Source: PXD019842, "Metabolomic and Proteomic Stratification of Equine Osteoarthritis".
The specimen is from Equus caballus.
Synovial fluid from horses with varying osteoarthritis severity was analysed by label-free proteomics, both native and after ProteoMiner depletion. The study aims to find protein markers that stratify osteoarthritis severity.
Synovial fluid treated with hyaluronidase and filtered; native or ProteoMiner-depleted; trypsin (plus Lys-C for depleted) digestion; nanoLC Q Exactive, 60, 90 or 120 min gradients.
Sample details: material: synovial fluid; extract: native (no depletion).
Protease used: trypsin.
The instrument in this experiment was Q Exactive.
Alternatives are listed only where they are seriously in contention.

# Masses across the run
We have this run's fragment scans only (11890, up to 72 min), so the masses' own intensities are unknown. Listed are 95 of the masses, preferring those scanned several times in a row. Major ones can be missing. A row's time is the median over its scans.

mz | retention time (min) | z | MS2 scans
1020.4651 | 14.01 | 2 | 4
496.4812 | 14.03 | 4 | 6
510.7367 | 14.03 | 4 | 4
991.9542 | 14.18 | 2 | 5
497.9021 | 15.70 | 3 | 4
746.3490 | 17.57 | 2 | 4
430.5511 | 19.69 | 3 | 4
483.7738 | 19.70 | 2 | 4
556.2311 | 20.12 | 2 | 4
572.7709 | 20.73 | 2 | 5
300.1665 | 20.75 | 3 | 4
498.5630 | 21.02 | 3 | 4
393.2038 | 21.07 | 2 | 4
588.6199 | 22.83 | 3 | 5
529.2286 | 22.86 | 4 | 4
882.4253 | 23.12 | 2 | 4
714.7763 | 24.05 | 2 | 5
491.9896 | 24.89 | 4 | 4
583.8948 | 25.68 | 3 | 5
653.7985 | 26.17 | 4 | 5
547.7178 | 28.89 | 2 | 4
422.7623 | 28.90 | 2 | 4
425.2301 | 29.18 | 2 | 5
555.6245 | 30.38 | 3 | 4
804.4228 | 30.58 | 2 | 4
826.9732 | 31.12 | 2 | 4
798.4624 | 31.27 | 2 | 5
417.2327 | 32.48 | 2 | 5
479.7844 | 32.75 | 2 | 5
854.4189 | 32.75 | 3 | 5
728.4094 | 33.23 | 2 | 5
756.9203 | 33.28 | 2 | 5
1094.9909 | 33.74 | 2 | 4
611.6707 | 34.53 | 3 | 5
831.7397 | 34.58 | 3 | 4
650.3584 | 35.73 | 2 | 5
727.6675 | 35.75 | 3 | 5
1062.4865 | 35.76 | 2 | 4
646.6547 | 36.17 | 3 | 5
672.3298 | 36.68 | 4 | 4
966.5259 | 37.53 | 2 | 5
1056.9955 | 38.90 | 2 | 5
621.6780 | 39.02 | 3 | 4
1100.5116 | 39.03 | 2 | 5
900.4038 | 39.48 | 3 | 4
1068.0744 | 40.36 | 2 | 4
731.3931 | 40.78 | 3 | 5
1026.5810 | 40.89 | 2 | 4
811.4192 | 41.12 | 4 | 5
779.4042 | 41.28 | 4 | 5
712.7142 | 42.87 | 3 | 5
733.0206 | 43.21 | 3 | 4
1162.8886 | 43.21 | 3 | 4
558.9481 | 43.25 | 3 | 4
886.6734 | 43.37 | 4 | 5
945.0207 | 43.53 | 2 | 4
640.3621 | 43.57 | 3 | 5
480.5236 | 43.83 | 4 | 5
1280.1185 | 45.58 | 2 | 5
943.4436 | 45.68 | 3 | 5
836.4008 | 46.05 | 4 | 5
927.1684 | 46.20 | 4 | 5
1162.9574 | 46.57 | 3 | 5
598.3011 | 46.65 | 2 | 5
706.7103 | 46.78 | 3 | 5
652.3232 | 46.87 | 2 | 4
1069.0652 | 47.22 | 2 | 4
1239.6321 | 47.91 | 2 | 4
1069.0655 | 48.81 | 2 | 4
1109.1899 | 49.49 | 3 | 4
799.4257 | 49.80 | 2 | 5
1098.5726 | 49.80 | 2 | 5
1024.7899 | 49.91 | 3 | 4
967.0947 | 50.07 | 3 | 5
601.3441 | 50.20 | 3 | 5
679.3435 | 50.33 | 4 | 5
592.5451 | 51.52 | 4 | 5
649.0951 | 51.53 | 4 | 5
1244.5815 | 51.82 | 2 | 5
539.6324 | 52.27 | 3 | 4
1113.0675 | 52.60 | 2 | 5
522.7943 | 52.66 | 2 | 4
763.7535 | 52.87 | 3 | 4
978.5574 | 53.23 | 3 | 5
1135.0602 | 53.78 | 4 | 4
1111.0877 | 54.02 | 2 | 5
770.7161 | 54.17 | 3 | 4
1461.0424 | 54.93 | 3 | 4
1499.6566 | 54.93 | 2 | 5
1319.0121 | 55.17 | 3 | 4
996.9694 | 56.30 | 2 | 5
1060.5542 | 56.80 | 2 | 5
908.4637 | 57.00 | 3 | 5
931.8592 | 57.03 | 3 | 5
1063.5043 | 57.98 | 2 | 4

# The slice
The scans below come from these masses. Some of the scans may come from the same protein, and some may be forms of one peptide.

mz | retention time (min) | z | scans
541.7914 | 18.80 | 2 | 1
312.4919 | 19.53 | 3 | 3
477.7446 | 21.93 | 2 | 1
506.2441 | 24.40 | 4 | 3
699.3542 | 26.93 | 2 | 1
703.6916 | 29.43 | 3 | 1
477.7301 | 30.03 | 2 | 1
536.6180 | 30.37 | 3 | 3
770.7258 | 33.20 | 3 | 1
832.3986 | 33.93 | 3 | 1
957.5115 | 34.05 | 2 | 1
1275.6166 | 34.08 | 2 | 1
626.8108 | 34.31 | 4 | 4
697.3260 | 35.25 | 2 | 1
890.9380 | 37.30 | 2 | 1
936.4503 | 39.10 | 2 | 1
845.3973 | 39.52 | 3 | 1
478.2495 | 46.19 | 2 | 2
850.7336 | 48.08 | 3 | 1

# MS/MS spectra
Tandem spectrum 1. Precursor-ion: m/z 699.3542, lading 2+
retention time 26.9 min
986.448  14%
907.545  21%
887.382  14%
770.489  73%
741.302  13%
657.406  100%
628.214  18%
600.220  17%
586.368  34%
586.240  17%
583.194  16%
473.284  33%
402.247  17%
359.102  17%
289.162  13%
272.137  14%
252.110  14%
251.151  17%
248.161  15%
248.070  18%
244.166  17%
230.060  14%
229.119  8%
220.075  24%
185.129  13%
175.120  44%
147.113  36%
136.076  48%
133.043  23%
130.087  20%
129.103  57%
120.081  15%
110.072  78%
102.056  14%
Interpreted peaks:
102.056: imm E
110.072: imm H
133.043: a1
175.120: y1
185.129: internal-LA
220.075: a2
230.060: b2-18
248.070: b2
251.151: internal-HL
252.110: internal-NH
272.137: y2-17
289.162: y2
359.102: b3-18
402.247: y3
473.284: y4
586.368: y5
600.220: a5
628.214: b5
657.406: y6
741.302: b6
770.489: y7
907.545: y8
Best match: C[Carbamidomethyl]SENHLALALNR
ID confidence: 99%
Source protein: Albumin (ALB, P35747)

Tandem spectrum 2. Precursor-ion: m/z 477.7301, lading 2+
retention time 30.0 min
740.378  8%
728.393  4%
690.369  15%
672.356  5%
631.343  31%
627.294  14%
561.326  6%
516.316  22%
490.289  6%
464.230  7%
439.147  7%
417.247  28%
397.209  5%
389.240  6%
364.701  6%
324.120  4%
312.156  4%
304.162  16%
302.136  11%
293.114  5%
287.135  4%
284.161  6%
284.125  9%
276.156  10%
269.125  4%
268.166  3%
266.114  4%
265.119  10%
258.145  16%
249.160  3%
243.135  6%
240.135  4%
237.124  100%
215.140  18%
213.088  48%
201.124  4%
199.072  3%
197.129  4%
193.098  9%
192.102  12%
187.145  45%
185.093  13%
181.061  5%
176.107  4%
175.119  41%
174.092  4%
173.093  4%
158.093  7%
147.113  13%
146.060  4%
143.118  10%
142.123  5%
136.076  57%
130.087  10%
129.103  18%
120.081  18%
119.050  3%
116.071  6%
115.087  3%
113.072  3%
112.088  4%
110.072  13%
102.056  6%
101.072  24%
Interpreted peaks:
101.072: imm Q
102.056: imm E
112.088: imm R-17
158.093: y1-17
175.119: y1
199.072: a2
287.135: y2-17
304.162: y2
312.156: internal-PDV
324.120: b3
364.701: y6^2+
417.247: y3
439.147: b4
516.316: y4
631.343: y5
728.393: y6
Best match: [Gln->pyro-Glu]-QDPDVIER
ID confidence: 99%
Source protein: Hemopexin (HPX, F6X1I8)

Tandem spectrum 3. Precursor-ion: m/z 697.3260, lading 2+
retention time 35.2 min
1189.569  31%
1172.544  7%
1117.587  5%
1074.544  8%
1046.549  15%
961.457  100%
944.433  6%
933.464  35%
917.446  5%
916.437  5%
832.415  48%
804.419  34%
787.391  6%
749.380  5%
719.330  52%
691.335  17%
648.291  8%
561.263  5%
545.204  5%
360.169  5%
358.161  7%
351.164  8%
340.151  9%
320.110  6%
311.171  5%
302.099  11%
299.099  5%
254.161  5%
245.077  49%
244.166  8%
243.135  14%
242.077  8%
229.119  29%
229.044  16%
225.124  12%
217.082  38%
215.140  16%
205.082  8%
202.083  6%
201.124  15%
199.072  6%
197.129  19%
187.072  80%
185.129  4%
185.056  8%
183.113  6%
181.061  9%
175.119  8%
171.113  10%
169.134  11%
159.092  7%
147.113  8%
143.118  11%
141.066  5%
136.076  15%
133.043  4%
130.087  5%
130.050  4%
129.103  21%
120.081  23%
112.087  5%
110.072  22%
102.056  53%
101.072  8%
Interpreted peaks:
102.056: imm E
112.087: imm R-17
120.081: imm F
133.043: imm C(cam)
187.072: y2-18
205.082: y2
254.161: b2
302.099: y3-18
320.110: y3
340.151: internal-ELD-18
351.164: b6-18^2+
358.161: internal-ELD
360.169: b6^2+
561.263: b4
648.291: b5
691.335: a6
719.330: b6
804.419: a7
832.415: b7
933.464: a8
944.433: b8-17
961.457: b8
1046.549: a9
1074.544: b9
1172.544: b10-17
1189.569: b10
Best match: RPC[Carbamidomethyl]FSALELDEG
ID confidence: 99%
Source protein: Albumin (ALB, P35747)

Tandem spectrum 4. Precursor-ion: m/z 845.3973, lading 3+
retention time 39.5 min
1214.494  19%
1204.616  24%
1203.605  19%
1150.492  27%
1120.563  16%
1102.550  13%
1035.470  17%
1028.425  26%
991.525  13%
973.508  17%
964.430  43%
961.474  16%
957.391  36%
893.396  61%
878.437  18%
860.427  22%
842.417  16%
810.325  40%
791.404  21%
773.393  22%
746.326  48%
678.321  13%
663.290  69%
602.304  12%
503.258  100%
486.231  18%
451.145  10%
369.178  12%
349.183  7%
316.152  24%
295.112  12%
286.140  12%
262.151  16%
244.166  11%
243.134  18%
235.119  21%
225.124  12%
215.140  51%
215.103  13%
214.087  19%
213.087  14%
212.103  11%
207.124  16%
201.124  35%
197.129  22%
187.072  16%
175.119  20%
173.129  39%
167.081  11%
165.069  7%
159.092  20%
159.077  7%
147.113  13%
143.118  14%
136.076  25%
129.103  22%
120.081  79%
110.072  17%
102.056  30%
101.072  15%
Interpreted peaks:
102.056: a1
110.072: imm H
120.081: imm F
159.077: internal-DA-28
173.129: internal-IS-28
175.119: y1
187.072: internal-DA
201.124: internal-IS
207.124: internal-PH-28
215.103: internal-VD
215.140: a2
225.124: b2-18
235.119: internal-PH
243.134: b2
262.151: y2
286.140: internal-VDA
295.112: internal-FM[Oxidation]
316.152: internal-TVD
349.183: y3
369.178: b4-18
486.231: y5-17
503.258: y5
602.304: b12-18^2+
663.290: y6
678.321: b7
746.326: y7-64
773.393: b8-18
791.404: b8
810.325: y7
860.427: b9-18
878.437: b9
893.396: y8-64
957.391: y8
964.430: y9-64
973.508: b10-18
991.525: b10
1028.425: y9
1035.470: y10-64
1102.550: b11-18
1120.563: b11
1150.492: y11-64
1203.605: b12-18
1204.616: b12-18 13C
1214.494: y11
Best match: ELGSPHGISLETVDAAFM[Oxidation]C[Carbamidomethyl]PGSSR
ID confidence: 99%
Source protein: Hemopexin (HPX, F6X1I8)

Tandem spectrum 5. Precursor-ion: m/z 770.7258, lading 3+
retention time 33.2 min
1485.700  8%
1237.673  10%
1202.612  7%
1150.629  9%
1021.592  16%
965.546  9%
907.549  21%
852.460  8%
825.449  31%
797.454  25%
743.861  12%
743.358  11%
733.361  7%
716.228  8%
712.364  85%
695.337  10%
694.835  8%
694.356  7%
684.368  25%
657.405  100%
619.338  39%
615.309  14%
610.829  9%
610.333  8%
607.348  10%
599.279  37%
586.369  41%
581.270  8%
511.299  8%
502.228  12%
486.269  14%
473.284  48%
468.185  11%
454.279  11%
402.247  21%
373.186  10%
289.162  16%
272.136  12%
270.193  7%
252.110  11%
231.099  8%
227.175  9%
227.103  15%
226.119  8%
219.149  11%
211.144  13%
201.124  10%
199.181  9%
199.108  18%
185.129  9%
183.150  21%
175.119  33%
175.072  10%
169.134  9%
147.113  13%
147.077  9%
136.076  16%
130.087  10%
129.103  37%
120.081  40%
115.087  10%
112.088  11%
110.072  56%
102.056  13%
Relative to scan 1, the neutral mass is about 912.46 Da heavier. Shared peaks include scan 1's y1, y2, y3, y4, y5, y6 and y8.
Interpreted peaks:
102.056: imm E
110.072: imm H
112.088: imm R-17
175.119: y1
183.150: a2
185.129: internal-LA
199.108: internal-PE-28
211.144: b2
227.103: internal-PE
252.110: internal-NH
270.193: internal-RL
272.136: y2-17
289.162: y2
373.186: internal-SER
402.247: y3
454.279: y8^2+
468.185: internal-SENH
473.284: y4
486.269: internal-SERL
502.228: internal-ESER
511.299: y9^2+
586.369: y5
599.279: internal-PESER
610.333: y11-18^2+
610.829: y11-17^2+
619.338: y11^2+
657.405: y6
684.368: a6
694.356: b6-18
694.835: y12^2+
695.337: b6-17
712.364: b6
716.228: internal-PC[Trioxidation]SENH
743.358: y13^2+
743.861: y13^2+ 13C
797.454: a7
825.449: b7
907.549: y8
1021.592: y9
1150.629: y10
1237.673: y11
Best match: LPESERLPC[Trioxidation]SENHLALALNR
ID confidence: 90%
Source protein: Albumin (ALB, P35747)

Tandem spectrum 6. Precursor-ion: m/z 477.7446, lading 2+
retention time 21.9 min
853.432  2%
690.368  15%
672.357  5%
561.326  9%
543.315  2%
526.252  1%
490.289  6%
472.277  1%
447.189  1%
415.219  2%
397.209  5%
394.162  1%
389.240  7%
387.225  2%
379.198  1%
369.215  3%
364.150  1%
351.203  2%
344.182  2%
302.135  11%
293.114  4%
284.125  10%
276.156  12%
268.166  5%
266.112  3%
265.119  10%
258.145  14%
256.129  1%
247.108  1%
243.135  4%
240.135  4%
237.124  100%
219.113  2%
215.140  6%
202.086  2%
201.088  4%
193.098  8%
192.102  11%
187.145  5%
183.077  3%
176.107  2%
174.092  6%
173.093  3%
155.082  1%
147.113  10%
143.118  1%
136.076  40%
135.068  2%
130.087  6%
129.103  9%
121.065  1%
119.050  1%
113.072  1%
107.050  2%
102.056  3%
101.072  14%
Interpreted peaks:
102.056: imm E
129.103: y1-18
130.087: y1-17
136.076: imm Y
147.113: y1
155.082: internal-AT-18
173.093: internal-AT
183.077: internal-EA-18
187.145: internal-TL-28
201.088: internal-EA
215.140: internal-TL
237.124: a2
243.135: internal-LE
247.108: b2-18
258.145: y2-18
265.119: b2
276.156: y2
284.125: internal-EAT-18
293.114: internal-YE
302.135: internal-EAT
344.182: internal-TLE
364.150: internal-YEA
389.240: y3
394.162: b3
415.219: internal-EATL
447.189: b4-18
472.277: y4-18
490.289: y4
543.315: y5-18
561.326: y5
672.357: y6-18
690.368: y6
853.432: y7
Best match: TYEATLEK
ID confidence: 99%
Source protein: Albumin (ALB, P35747)

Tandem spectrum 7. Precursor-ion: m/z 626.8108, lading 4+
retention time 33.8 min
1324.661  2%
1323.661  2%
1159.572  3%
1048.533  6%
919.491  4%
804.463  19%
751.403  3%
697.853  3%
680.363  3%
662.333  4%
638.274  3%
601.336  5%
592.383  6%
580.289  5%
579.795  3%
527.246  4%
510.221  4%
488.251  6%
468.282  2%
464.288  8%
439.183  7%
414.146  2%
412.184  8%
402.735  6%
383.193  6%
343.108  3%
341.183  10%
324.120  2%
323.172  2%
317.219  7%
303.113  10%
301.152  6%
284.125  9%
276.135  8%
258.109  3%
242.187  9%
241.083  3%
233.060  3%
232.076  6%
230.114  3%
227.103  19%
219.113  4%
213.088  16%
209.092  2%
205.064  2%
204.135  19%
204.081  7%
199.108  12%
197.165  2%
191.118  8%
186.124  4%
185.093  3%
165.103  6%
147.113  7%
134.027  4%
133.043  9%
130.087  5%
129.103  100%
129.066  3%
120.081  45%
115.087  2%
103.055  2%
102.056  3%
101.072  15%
Interpreted peaks:
101.072: imm Q
102.056: imm E
120.081: imm F
129.103: y1-18
130.087: y1-17
133.043: imm C(cam)
147.113: y1
186.124: y2-18
204.135: y2
242.187: b2
284.125: internal-PDA
303.113: internal-C[Carbamidomethyl]AA
317.219: y3
341.183: internal-PDK
402.735: y7^2+
412.184: internal-PDAQ
439.183: internal-PEPD
464.288: y4
468.282: b4
488.251: internal-PDKF
510.221: internal-PEPDA
579.795: y10-18^2+
580.289: y10-17^2+
592.383: y5
601.336: internal-PDKFL
662.333: y11^2+
680.363: b6
697.853: y12^2+
751.403: b7
804.463: y7
919.491: y8
1048.533: y9
1159.572: y10-17
1323.661: y11
1324.661: y11 13C
Best match: LKPEPDAQC[Carbamidomethyl]AAFQEDPDKFLGK
ID confidence: 99%
Source protein: Albumin (ALB, P35747)

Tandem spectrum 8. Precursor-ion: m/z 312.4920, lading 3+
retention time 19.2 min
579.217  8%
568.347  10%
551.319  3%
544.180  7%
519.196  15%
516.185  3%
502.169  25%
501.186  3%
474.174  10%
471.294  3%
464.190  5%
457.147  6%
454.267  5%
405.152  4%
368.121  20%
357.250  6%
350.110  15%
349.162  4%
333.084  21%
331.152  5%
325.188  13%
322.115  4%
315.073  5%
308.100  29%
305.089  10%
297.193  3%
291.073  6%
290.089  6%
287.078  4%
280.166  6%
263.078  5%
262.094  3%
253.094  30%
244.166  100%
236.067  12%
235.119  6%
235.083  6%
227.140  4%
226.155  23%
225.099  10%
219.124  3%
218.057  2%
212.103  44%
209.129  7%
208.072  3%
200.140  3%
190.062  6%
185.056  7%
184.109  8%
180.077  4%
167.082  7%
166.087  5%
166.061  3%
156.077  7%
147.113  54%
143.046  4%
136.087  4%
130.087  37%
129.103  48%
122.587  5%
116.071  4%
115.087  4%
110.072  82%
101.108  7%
Interpreted peaks:
101.108: imm K
110.072: imm H
122.587: y2^2+
129.103: y1-18
130.087: y1-17
147.113: y1
184.109: internal-PN-28
212.103: internal-PN
225.099: internal-DH-28
226.155: y2-18
227.140: y2-17
235.119: internal-HP
244.166: y2
253.094: internal-DH
325.188: internal-PNL
349.162: internal-HPN
350.110: b3-18
357.250: y3
368.121: b3
454.267: y4-17
464.190: internal-DHPN
471.294: y4
551.319: y5-17
568.347: y5
579.217: b5
Best match: DDHPNLPK
ID confidence: 95%
Source protein: Albumin (ALB, P35747)

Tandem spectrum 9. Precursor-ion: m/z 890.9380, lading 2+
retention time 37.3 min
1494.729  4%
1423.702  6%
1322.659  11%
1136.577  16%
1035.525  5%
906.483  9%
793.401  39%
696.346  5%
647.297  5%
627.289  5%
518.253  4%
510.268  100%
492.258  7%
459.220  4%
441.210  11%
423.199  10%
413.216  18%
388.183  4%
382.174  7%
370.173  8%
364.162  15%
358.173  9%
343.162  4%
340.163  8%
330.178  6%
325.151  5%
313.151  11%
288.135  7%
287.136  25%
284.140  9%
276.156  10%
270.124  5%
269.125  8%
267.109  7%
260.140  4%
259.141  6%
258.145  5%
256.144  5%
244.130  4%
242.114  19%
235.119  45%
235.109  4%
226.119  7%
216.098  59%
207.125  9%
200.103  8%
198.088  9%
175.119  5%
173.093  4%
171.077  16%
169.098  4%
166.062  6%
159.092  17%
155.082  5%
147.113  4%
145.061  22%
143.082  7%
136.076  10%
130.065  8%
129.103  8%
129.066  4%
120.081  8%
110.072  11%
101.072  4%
Interpreted peaks:
101.072: internal-GA-28
110.072: imm H
129.066: internal-GA
129.103: y1-18
143.082: internal-AA
145.061: b2
147.113: y1
155.082: internal-AT-18
159.092: imm W
173.093: internal-AT
198.088: b3-18
200.103: internal-GAA
207.125: internal-PH-28
216.098: b3
226.119: internal-AAT-18
235.119: internal-PH
244.130: internal-AAT
256.144: internal-PW-28
258.145: y2-18
259.141: a4
260.140: internal-TW-28
267.109: internal-HE
269.125: b4-18
270.124: internal-TW-18
276.156: y2
284.140: internal-PW
287.136: b4
288.135: internal-TW
330.178: a5
340.163: b5-18
358.173: b5
364.162: internal-PHE
413.216: y3
441.210: b6-18
459.220: b6
492.258: y4-18
510.268: y4
518.253: internal-PWPH
627.289: b7-18
647.297: internal-PWPHE
696.346: y5
793.401: y6
906.483: y7
1035.525: y8
1136.577: y9
1322.659: y10
1423.702: y11
1494.729: y12
Best match: SGAAATWTELPWPHEK
ID confidence: 99%
Source protein: Hemopexin (HPX, F6X1I8)

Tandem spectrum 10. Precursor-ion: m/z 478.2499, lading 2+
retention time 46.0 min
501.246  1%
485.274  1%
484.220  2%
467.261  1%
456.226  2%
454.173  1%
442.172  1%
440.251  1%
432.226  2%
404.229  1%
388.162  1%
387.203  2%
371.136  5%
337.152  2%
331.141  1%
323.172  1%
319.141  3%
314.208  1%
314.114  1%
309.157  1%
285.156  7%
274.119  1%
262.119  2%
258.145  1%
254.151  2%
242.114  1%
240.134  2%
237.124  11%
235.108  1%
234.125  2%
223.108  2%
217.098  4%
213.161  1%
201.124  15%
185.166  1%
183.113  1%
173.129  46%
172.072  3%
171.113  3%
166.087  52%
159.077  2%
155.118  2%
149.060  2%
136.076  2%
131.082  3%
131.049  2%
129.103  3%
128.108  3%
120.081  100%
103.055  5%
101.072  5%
Interpreted peaks:
120.081: imm F
131.082: internal-SA-28
159.077: internal-SA
166.087: y1
171.113: internal-LG
172.072: internal-GN
173.129: a2
183.113: b2-18
185.166: internal-VL-28
201.124: b2
213.161: internal-VL
217.098: internal-FS-18
234.125: internal-NF-28
235.108: internal-FS
237.124: y2
262.119: internal-NF
285.156: internal-LGN
314.208: b3
319.141: internal-GNF
432.226: internal-LGNF
467.261: b5-18
485.274: b5
Best match: TVLGNFSAF
ID confidence: 98%
Source protein: Albumin (ALB, P35747)

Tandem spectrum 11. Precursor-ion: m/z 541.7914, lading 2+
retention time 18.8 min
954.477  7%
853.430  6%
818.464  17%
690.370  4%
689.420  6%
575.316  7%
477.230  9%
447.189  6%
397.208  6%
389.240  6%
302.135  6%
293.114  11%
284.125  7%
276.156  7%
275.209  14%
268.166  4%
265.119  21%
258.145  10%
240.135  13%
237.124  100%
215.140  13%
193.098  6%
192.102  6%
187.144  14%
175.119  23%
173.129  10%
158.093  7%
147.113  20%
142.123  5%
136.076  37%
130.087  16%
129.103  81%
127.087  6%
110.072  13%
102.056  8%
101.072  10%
Interpreted peaks: none made
Best match: none found

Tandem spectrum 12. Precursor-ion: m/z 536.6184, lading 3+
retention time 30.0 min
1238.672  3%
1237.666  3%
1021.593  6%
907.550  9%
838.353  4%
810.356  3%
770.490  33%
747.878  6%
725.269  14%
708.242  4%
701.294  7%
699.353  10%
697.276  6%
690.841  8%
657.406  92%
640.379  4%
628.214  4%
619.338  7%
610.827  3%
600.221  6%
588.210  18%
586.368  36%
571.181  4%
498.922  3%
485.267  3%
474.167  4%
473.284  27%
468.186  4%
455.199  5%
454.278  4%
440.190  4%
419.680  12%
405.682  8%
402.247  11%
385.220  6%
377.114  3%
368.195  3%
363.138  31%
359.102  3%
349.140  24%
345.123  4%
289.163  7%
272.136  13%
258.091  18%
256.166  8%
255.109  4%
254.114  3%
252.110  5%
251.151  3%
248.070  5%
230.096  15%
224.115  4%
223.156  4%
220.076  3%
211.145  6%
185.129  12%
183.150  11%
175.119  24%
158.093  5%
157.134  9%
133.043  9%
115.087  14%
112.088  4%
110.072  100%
Against scan 1, the neutral mass is about 210.14 Da heavier. The peaks in common include that scan's y1, y2, y3, y4, y5, y6, y7 and y8. Shifted by that mass: scan 1's b5 to 838.353 (b7 here).
Interpreted peaks:
110.072: imm H
112.088: imm R-17
133.043: imm C(cam)
157.134: internal-LA-28
158.093: y1-17
175.119: y1
183.150: a2
185.129: internal-LA
211.145: b2
220.076: internal-C[Carbamidomethyl]S-28
223.156: internal-HL-28
224.115: internal-NH-28
230.096: internal-PC[Carbamidomethyl]-28
248.070: internal-C[Carbamidomethyl]S
251.151: internal-HL
252.110: internal-NH
256.166: internal-ALA
258.091: internal-PC[Carbamidomethyl]
272.136: y2-17
289.163: y2
345.123: internal-PC[Carbamidomethyl]S
359.102: internal-C[Carbamidomethyl]SE-18
377.114: internal-C[Carbamidomethyl]SE
385.220: y3-17
402.247: y3
419.680: b7^2+
454.278: y8^2+
468.186: internal-SENH
473.284: y4
474.167: internal-PC[Carbamidomethyl]SE
498.922: y13^3+
586.368: y5
588.210: internal-PC[Carbamidomethyl]SEN
610.827: y11-17^2+
619.338: y11^2+
640.379: y6-17
657.406: y6
690.841: y12-17^2+
699.353: y12^2+
701.294: b6
725.269: internal-PC[Carbamidomethyl]SENH
747.878: y13^2+
770.490: y7
810.356: a7
838.353: b7
907.550: y8
1021.593: y9
1237.666: y11
1238.672: y11 13C
Best match: LPC[Carbamidomethyl]SENHLALALNR
ID confidence: 99%
Source protein: Albumin (ALB, P35747)

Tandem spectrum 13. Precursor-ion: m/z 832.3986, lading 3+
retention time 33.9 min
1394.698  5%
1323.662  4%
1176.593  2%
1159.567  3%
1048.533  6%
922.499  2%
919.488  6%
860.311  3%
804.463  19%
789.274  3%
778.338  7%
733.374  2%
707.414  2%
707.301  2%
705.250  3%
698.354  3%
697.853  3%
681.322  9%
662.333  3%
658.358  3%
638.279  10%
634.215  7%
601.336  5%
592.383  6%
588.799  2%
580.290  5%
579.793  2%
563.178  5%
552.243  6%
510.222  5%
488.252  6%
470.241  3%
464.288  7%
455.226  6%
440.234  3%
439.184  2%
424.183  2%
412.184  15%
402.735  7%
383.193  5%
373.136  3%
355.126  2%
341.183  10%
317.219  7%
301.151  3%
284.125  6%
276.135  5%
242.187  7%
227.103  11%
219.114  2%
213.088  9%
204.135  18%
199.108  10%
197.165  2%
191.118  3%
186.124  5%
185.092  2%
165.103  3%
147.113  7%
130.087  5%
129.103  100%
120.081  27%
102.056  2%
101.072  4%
Compared with scan 7, this peptide measures about 9.04 Da lighter. The peaks in common include that scan's y5, y7, y7^2+, y8, y9, y11, y11^2+ and y12^2+.
Interpreted peaks:
101.072: imm Q
102.056: imm E
120.081: imm F
129.103: y1-18
130.087: y1-17
147.113: y1
186.124: y2-18
204.135: y2
242.187: b2
284.125: internal-PDA
317.219: y3
341.183: internal-PDK
355.126: internal-QED-18
373.136: internal-QED
402.735: y7^2+
412.184: internal-PDAQ
439.184: internal-PEPD
440.234: b8^2+
464.288: y4
488.252: internal-PDKF
510.222: internal-PEPDA
563.178: internal-PDAQC[Trioxidation]
579.793: y10-18^2+
580.290: y10-17^2+
588.799: y10^2+
592.383: y5
601.336: internal-PDKFL
634.215: internal-PDAQC[Trioxidation]A
638.279: internal-PEPDAQ
658.358: internal-PDKFLG
662.333: y11^2+
697.853: y12^2+
698.354: y12^2+ 13C
707.414: y6
733.374: y13^2+
804.463: y7
919.488: y8
1048.533: y9
1159.567: y10-17
1176.593: y10
1323.662: y11
1394.698: y12
Best match: LKPEPDAQC[Trioxidation]AAFQEDPDKFLGK
ID confidence: 85%
Lower-ranked matches: something unlisted (15%)
Source protein: Albumin (ALB, P35747)

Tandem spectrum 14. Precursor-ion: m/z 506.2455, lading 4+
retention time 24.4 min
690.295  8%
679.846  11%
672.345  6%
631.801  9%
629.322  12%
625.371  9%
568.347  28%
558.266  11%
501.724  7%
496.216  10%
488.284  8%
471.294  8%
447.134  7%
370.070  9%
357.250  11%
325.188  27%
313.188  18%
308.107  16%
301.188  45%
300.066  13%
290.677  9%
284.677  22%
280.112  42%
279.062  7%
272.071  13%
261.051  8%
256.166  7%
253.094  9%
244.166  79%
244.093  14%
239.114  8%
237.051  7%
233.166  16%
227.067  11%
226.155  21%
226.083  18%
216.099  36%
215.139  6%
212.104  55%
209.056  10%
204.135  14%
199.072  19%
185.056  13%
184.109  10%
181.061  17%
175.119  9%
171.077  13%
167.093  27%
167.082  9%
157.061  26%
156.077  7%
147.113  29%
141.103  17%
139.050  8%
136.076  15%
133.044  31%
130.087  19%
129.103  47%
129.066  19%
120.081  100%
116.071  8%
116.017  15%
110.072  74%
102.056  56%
Interpreted peaks:
102.056: imm E
110.072: imm H
120.081: imm F
129.103: y1-18
130.087: y1-17
133.044: imm C(cam)
147.113: y1
216.099: a2
226.083: b2-18
226.155: y2-18
227.067: b2-17
244.093: b2
244.166: y2
284.677: y5^2+
325.188: internal-PNL
357.250: y3
471.294: y4
496.216: internal-HKDD
568.347: y5
629.322: y10^2+
679.846: y11^2+
Best match: NEC[Carbamidomethyl]FLTHKDDH[Carbamidomethyl]PNLPK
ID confidence: 30%
Lower-ranked matches: NEC[Carbamidomethyl]FLTH[Carbamidomethyl]KDDHPNLPK (25%); NEC[Carbamidomethyl]FLTHK[Carbamidomethyl]DDHPNLPK (10%); something unlisted (35%)
Too few site-determining ions to place the modification firmly.
Source protein: Albumin (ALB, P35747), if the peptide is right

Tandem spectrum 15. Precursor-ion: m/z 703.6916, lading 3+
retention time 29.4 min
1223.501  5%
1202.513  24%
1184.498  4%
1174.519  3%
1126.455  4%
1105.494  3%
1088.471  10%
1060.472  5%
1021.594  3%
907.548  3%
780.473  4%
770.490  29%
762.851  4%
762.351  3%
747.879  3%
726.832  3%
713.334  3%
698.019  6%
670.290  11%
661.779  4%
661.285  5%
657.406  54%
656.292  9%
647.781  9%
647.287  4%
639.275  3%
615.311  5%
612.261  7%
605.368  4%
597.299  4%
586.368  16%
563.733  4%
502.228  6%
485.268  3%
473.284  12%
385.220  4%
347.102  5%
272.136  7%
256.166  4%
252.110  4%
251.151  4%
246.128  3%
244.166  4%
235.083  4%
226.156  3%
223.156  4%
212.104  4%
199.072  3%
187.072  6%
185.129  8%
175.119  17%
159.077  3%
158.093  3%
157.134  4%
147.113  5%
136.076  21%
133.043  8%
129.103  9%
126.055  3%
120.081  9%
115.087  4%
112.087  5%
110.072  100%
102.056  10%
Compared with scan 12, the neutral mass is about 501.22 Da heavier. The peaks in common include scan 12's y1, y4, y5, y6, y7, y8, y9 and y13^2+. Moved by the same mass, divided by the ion's charge: scan 12's b6 to 1202.513 (b10 here), b7^2+ to 670.290 (b11^2+ here).
Interpreted peaks:
102.056: a1
110.072: imm H
112.087: imm R-17
133.043: imm C(cam)
157.134: internal-LA-28
158.093: y1-17
175.119: y1
185.129: internal-LA
199.072: b2-18
223.156: internal-HL-28
251.151: internal-HL
252.110: internal-NH
256.166: internal-ALA
272.136: y2-17
385.220: y3-17
473.284: y4
502.228: b4
586.368: y5
597.299: b5-18
615.311: b5
657.406: y6
661.285: b11-18^2+
661.779: b11-17^2+
670.290: b11^2+
698.019: precursor-17^3+
726.832: b12^2+
747.879: y13^2+
762.351: b13^2+
762.851: b13^2+ 13C
770.490: y7
907.548: y8
1021.594: y9
1060.472: a9
1088.471: b9
1174.519: a10
1184.498: b10-18
1202.513: b10
Best match: ESERLPC[Carbamidomethyl]SENHLALALNR
ID confidence: 99%
Source protein: Albumin (ALB, P35747)

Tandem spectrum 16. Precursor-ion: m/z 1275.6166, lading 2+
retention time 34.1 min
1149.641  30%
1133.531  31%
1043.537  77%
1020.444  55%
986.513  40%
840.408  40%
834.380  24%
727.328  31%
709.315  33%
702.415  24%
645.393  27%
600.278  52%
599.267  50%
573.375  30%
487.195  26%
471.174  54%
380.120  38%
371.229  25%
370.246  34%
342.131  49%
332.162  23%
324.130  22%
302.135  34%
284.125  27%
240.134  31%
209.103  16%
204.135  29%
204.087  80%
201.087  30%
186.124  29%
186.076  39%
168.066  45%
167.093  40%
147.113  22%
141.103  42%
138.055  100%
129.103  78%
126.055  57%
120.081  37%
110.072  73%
Interpreted peaks:
110.072: imm H
120.081: imm F
129.103: y1-18
147.113: y1
201.087: b2
284.125: b3-18
302.135: b3
324.130: internal-HAD
342.131: internal-PED
370.246: y3-18
371.229: y3-17
471.174: internal-PEDE
573.375: y4
702.415: y5
834.380: b7
1020.444: b9
1043.537: y8
1133.531: b10
Best match: AETFTFHADIC[Carbamidomethyl]TLPEDEK[Carbamidomethyl]QIK
ID confidence: 35%
Lower-ranked matches: something unlisted (65%)
Source protein: Albumin (ALB, P35747), if the peptide is right

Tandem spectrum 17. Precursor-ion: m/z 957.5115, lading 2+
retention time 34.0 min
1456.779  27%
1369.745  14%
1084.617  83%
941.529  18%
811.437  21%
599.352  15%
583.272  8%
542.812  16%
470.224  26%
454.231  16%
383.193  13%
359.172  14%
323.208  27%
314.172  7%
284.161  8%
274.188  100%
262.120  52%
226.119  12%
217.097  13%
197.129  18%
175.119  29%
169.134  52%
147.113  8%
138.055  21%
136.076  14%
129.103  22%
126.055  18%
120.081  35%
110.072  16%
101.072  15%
Interpreted peaks:
120.081: imm F
136.076: imm Y
169.134: internal-PV-28
175.119: y1
197.129: internal-PV
262.120: b2
274.188: y2
284.161: internal-PVS
323.208: internal-PPK
359.172: b3
383.193: internal-GEVP
470.224: internal-PVSGE
542.812: y9^2+
599.352: y5
1084.617: y9
1369.745: y12
1456.779: y13
Best match: FNPVSGEVPPKYPLDVR
ID confidence: 99%
Source protein: Hemopexin (HPX, F6X1I8)

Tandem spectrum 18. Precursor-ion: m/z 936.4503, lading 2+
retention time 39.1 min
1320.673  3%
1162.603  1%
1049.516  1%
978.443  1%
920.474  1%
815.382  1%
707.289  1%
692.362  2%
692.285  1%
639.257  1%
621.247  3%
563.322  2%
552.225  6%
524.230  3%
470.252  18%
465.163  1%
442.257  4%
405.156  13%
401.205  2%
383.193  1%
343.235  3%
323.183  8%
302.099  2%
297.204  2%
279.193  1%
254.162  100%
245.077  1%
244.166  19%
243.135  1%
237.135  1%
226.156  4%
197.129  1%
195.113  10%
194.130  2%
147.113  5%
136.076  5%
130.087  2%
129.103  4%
Interpreted peaks:
129.103: y1-18
130.087: y1-17
136.076: imm Y
147.113: y1
197.129: internal-VP
226.156: y2-18
237.135: b2-17
243.135: internal-LE
244.166: y2
245.077: internal-DE
254.162: b2
302.099: internal-DEG
343.235: y3
401.205: internal-SALE
405.156: b3
465.163: internal-DEGY
524.230: a4
552.225: b4
563.322: y5
621.247: b5-18
639.257: b5
692.285: b6-18
692.362: y6
920.474: y8
1049.516: y9
1162.603: y10
1320.673: y12
Best match: RPC[Trioxidation]FSALELDEGYVPK
ID confidence: 85%
Lower-ranked matches: something unlisted (15%)
Source protein: Albumin (ALB, P35747)

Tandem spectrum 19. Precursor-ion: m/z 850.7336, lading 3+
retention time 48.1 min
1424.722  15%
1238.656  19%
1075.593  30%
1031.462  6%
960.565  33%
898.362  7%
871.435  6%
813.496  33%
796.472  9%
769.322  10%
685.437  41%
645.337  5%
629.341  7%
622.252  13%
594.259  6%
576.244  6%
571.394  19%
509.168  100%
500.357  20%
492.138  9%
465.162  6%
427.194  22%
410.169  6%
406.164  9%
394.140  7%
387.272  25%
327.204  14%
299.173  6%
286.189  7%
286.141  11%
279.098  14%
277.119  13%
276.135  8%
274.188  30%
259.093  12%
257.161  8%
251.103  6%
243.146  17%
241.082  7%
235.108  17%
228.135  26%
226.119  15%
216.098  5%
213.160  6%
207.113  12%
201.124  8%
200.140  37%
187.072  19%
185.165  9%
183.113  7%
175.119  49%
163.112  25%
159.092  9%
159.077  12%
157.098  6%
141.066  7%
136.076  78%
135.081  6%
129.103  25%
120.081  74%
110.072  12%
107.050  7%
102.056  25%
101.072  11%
Interpreted peaks:
101.072: imm Q
102.056: imm E
120.081: imm F
129.103: internal-VG-28
136.076: imm Y
157.098: internal-VG
159.077: internal-GE-28
175.119: y1
185.165: internal-IV-28
187.072: internal-GE
213.160: internal-IV
226.119: b2-17
241.082: internal-EE-18
243.146: b2
251.103: internal-YD-28
257.161: y2-17
259.093: internal-EE
274.188: y2
276.135: internal-FQ
277.119: internal-FE
279.098: internal-YD
286.141: internal-EVG
299.173: internal-NAL
387.272: y3
394.140: b3
406.164: internal-FEE
465.162: internal-GEYD
492.138: b4-17
500.357: y4
509.168: b4
571.394: y5
594.259: a5
622.252: b5
685.437: y6
769.322: b6
796.472: y7-17
813.496: y7
898.362: b7
960.565: y8
1075.593: y9
1238.656: y10
1424.722: y12
Best match: KNC[Trioxidation]DLFEEVGEYDFQNALIVR
ID confidence: 90%
Source protein: Albumin (ALB, P35747)

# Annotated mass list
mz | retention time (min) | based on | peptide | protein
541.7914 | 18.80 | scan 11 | unlabelled | -
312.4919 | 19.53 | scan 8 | DDHPNLPK | ALB
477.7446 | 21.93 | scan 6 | TYEATLEK | ALB
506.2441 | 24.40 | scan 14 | NEC[Carbamidomethyl]FLTHKDDH[Carbamidomethyl]PNLPK (only a guess) | ALB, if the peptide is right
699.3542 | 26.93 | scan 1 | C[Carbamidomethyl]SENHLALALNR | ALB
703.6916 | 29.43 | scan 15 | ESERLPC[Carbamidomethyl]SENHLALALNR | ALB
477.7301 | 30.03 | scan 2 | [Gln->pyro-Glu]-QDPDVIER | HPX
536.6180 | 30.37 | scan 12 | LPC[Carbamidomethyl]SENHLALALNR | ALB
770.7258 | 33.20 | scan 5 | LPESERLPC[Trioxidation]SENHLALALNR | ALB
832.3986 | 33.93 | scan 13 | LKPEPDAQC[Trioxidation]AAFQEDPDKFLGK | ALB
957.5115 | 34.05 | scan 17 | FNPVSGEVPPKYPLDVR | HPX
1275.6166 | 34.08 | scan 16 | AETFTFHADIC[Carbamidomethyl]TLPEDEK[Carbamidomethyl]QIK (only a guess) | ALB, if the peptide is right
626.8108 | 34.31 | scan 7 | LKPEPDAQC[Carbamidomethyl]AAFQEDPDKFLGK | ALB
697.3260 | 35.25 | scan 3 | RPC[Carbamidomethyl]FSALELDEG | ALB
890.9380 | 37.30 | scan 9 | SGAAATWTELPWPHEK | HPX
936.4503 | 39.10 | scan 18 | RPC[Trioxidation]FSALELDEGYVPK | ALB
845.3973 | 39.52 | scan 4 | ELGSPHGISLETVDAAFM[Oxidation]C[Carbamidomethyl]PGSSR | HPX
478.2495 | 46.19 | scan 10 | TVLGNFSAF | ALB
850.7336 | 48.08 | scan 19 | KNC[Trioxidation]DLFEEVGEYDFQNALIVR | ALB

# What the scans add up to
- Scans 1, 3, 5, 6, 7, 8, 10, 12, 13, 15, 18 and 19: 11 peptides of Albumin (ALB, P35747). These scans cover residues 131-160, 375-382, 413-433, 463-482, 508-523 and 569-577 of its 607 residues. Scans 14 and 16 may belong here too.
- Scans 2, 4, 9 and 17: 4 peptides of Hemopexin (HPX, F6X1I8). These scans cover residues 44-51, 211-227, 348-371 and 387-402 of its 462 residues.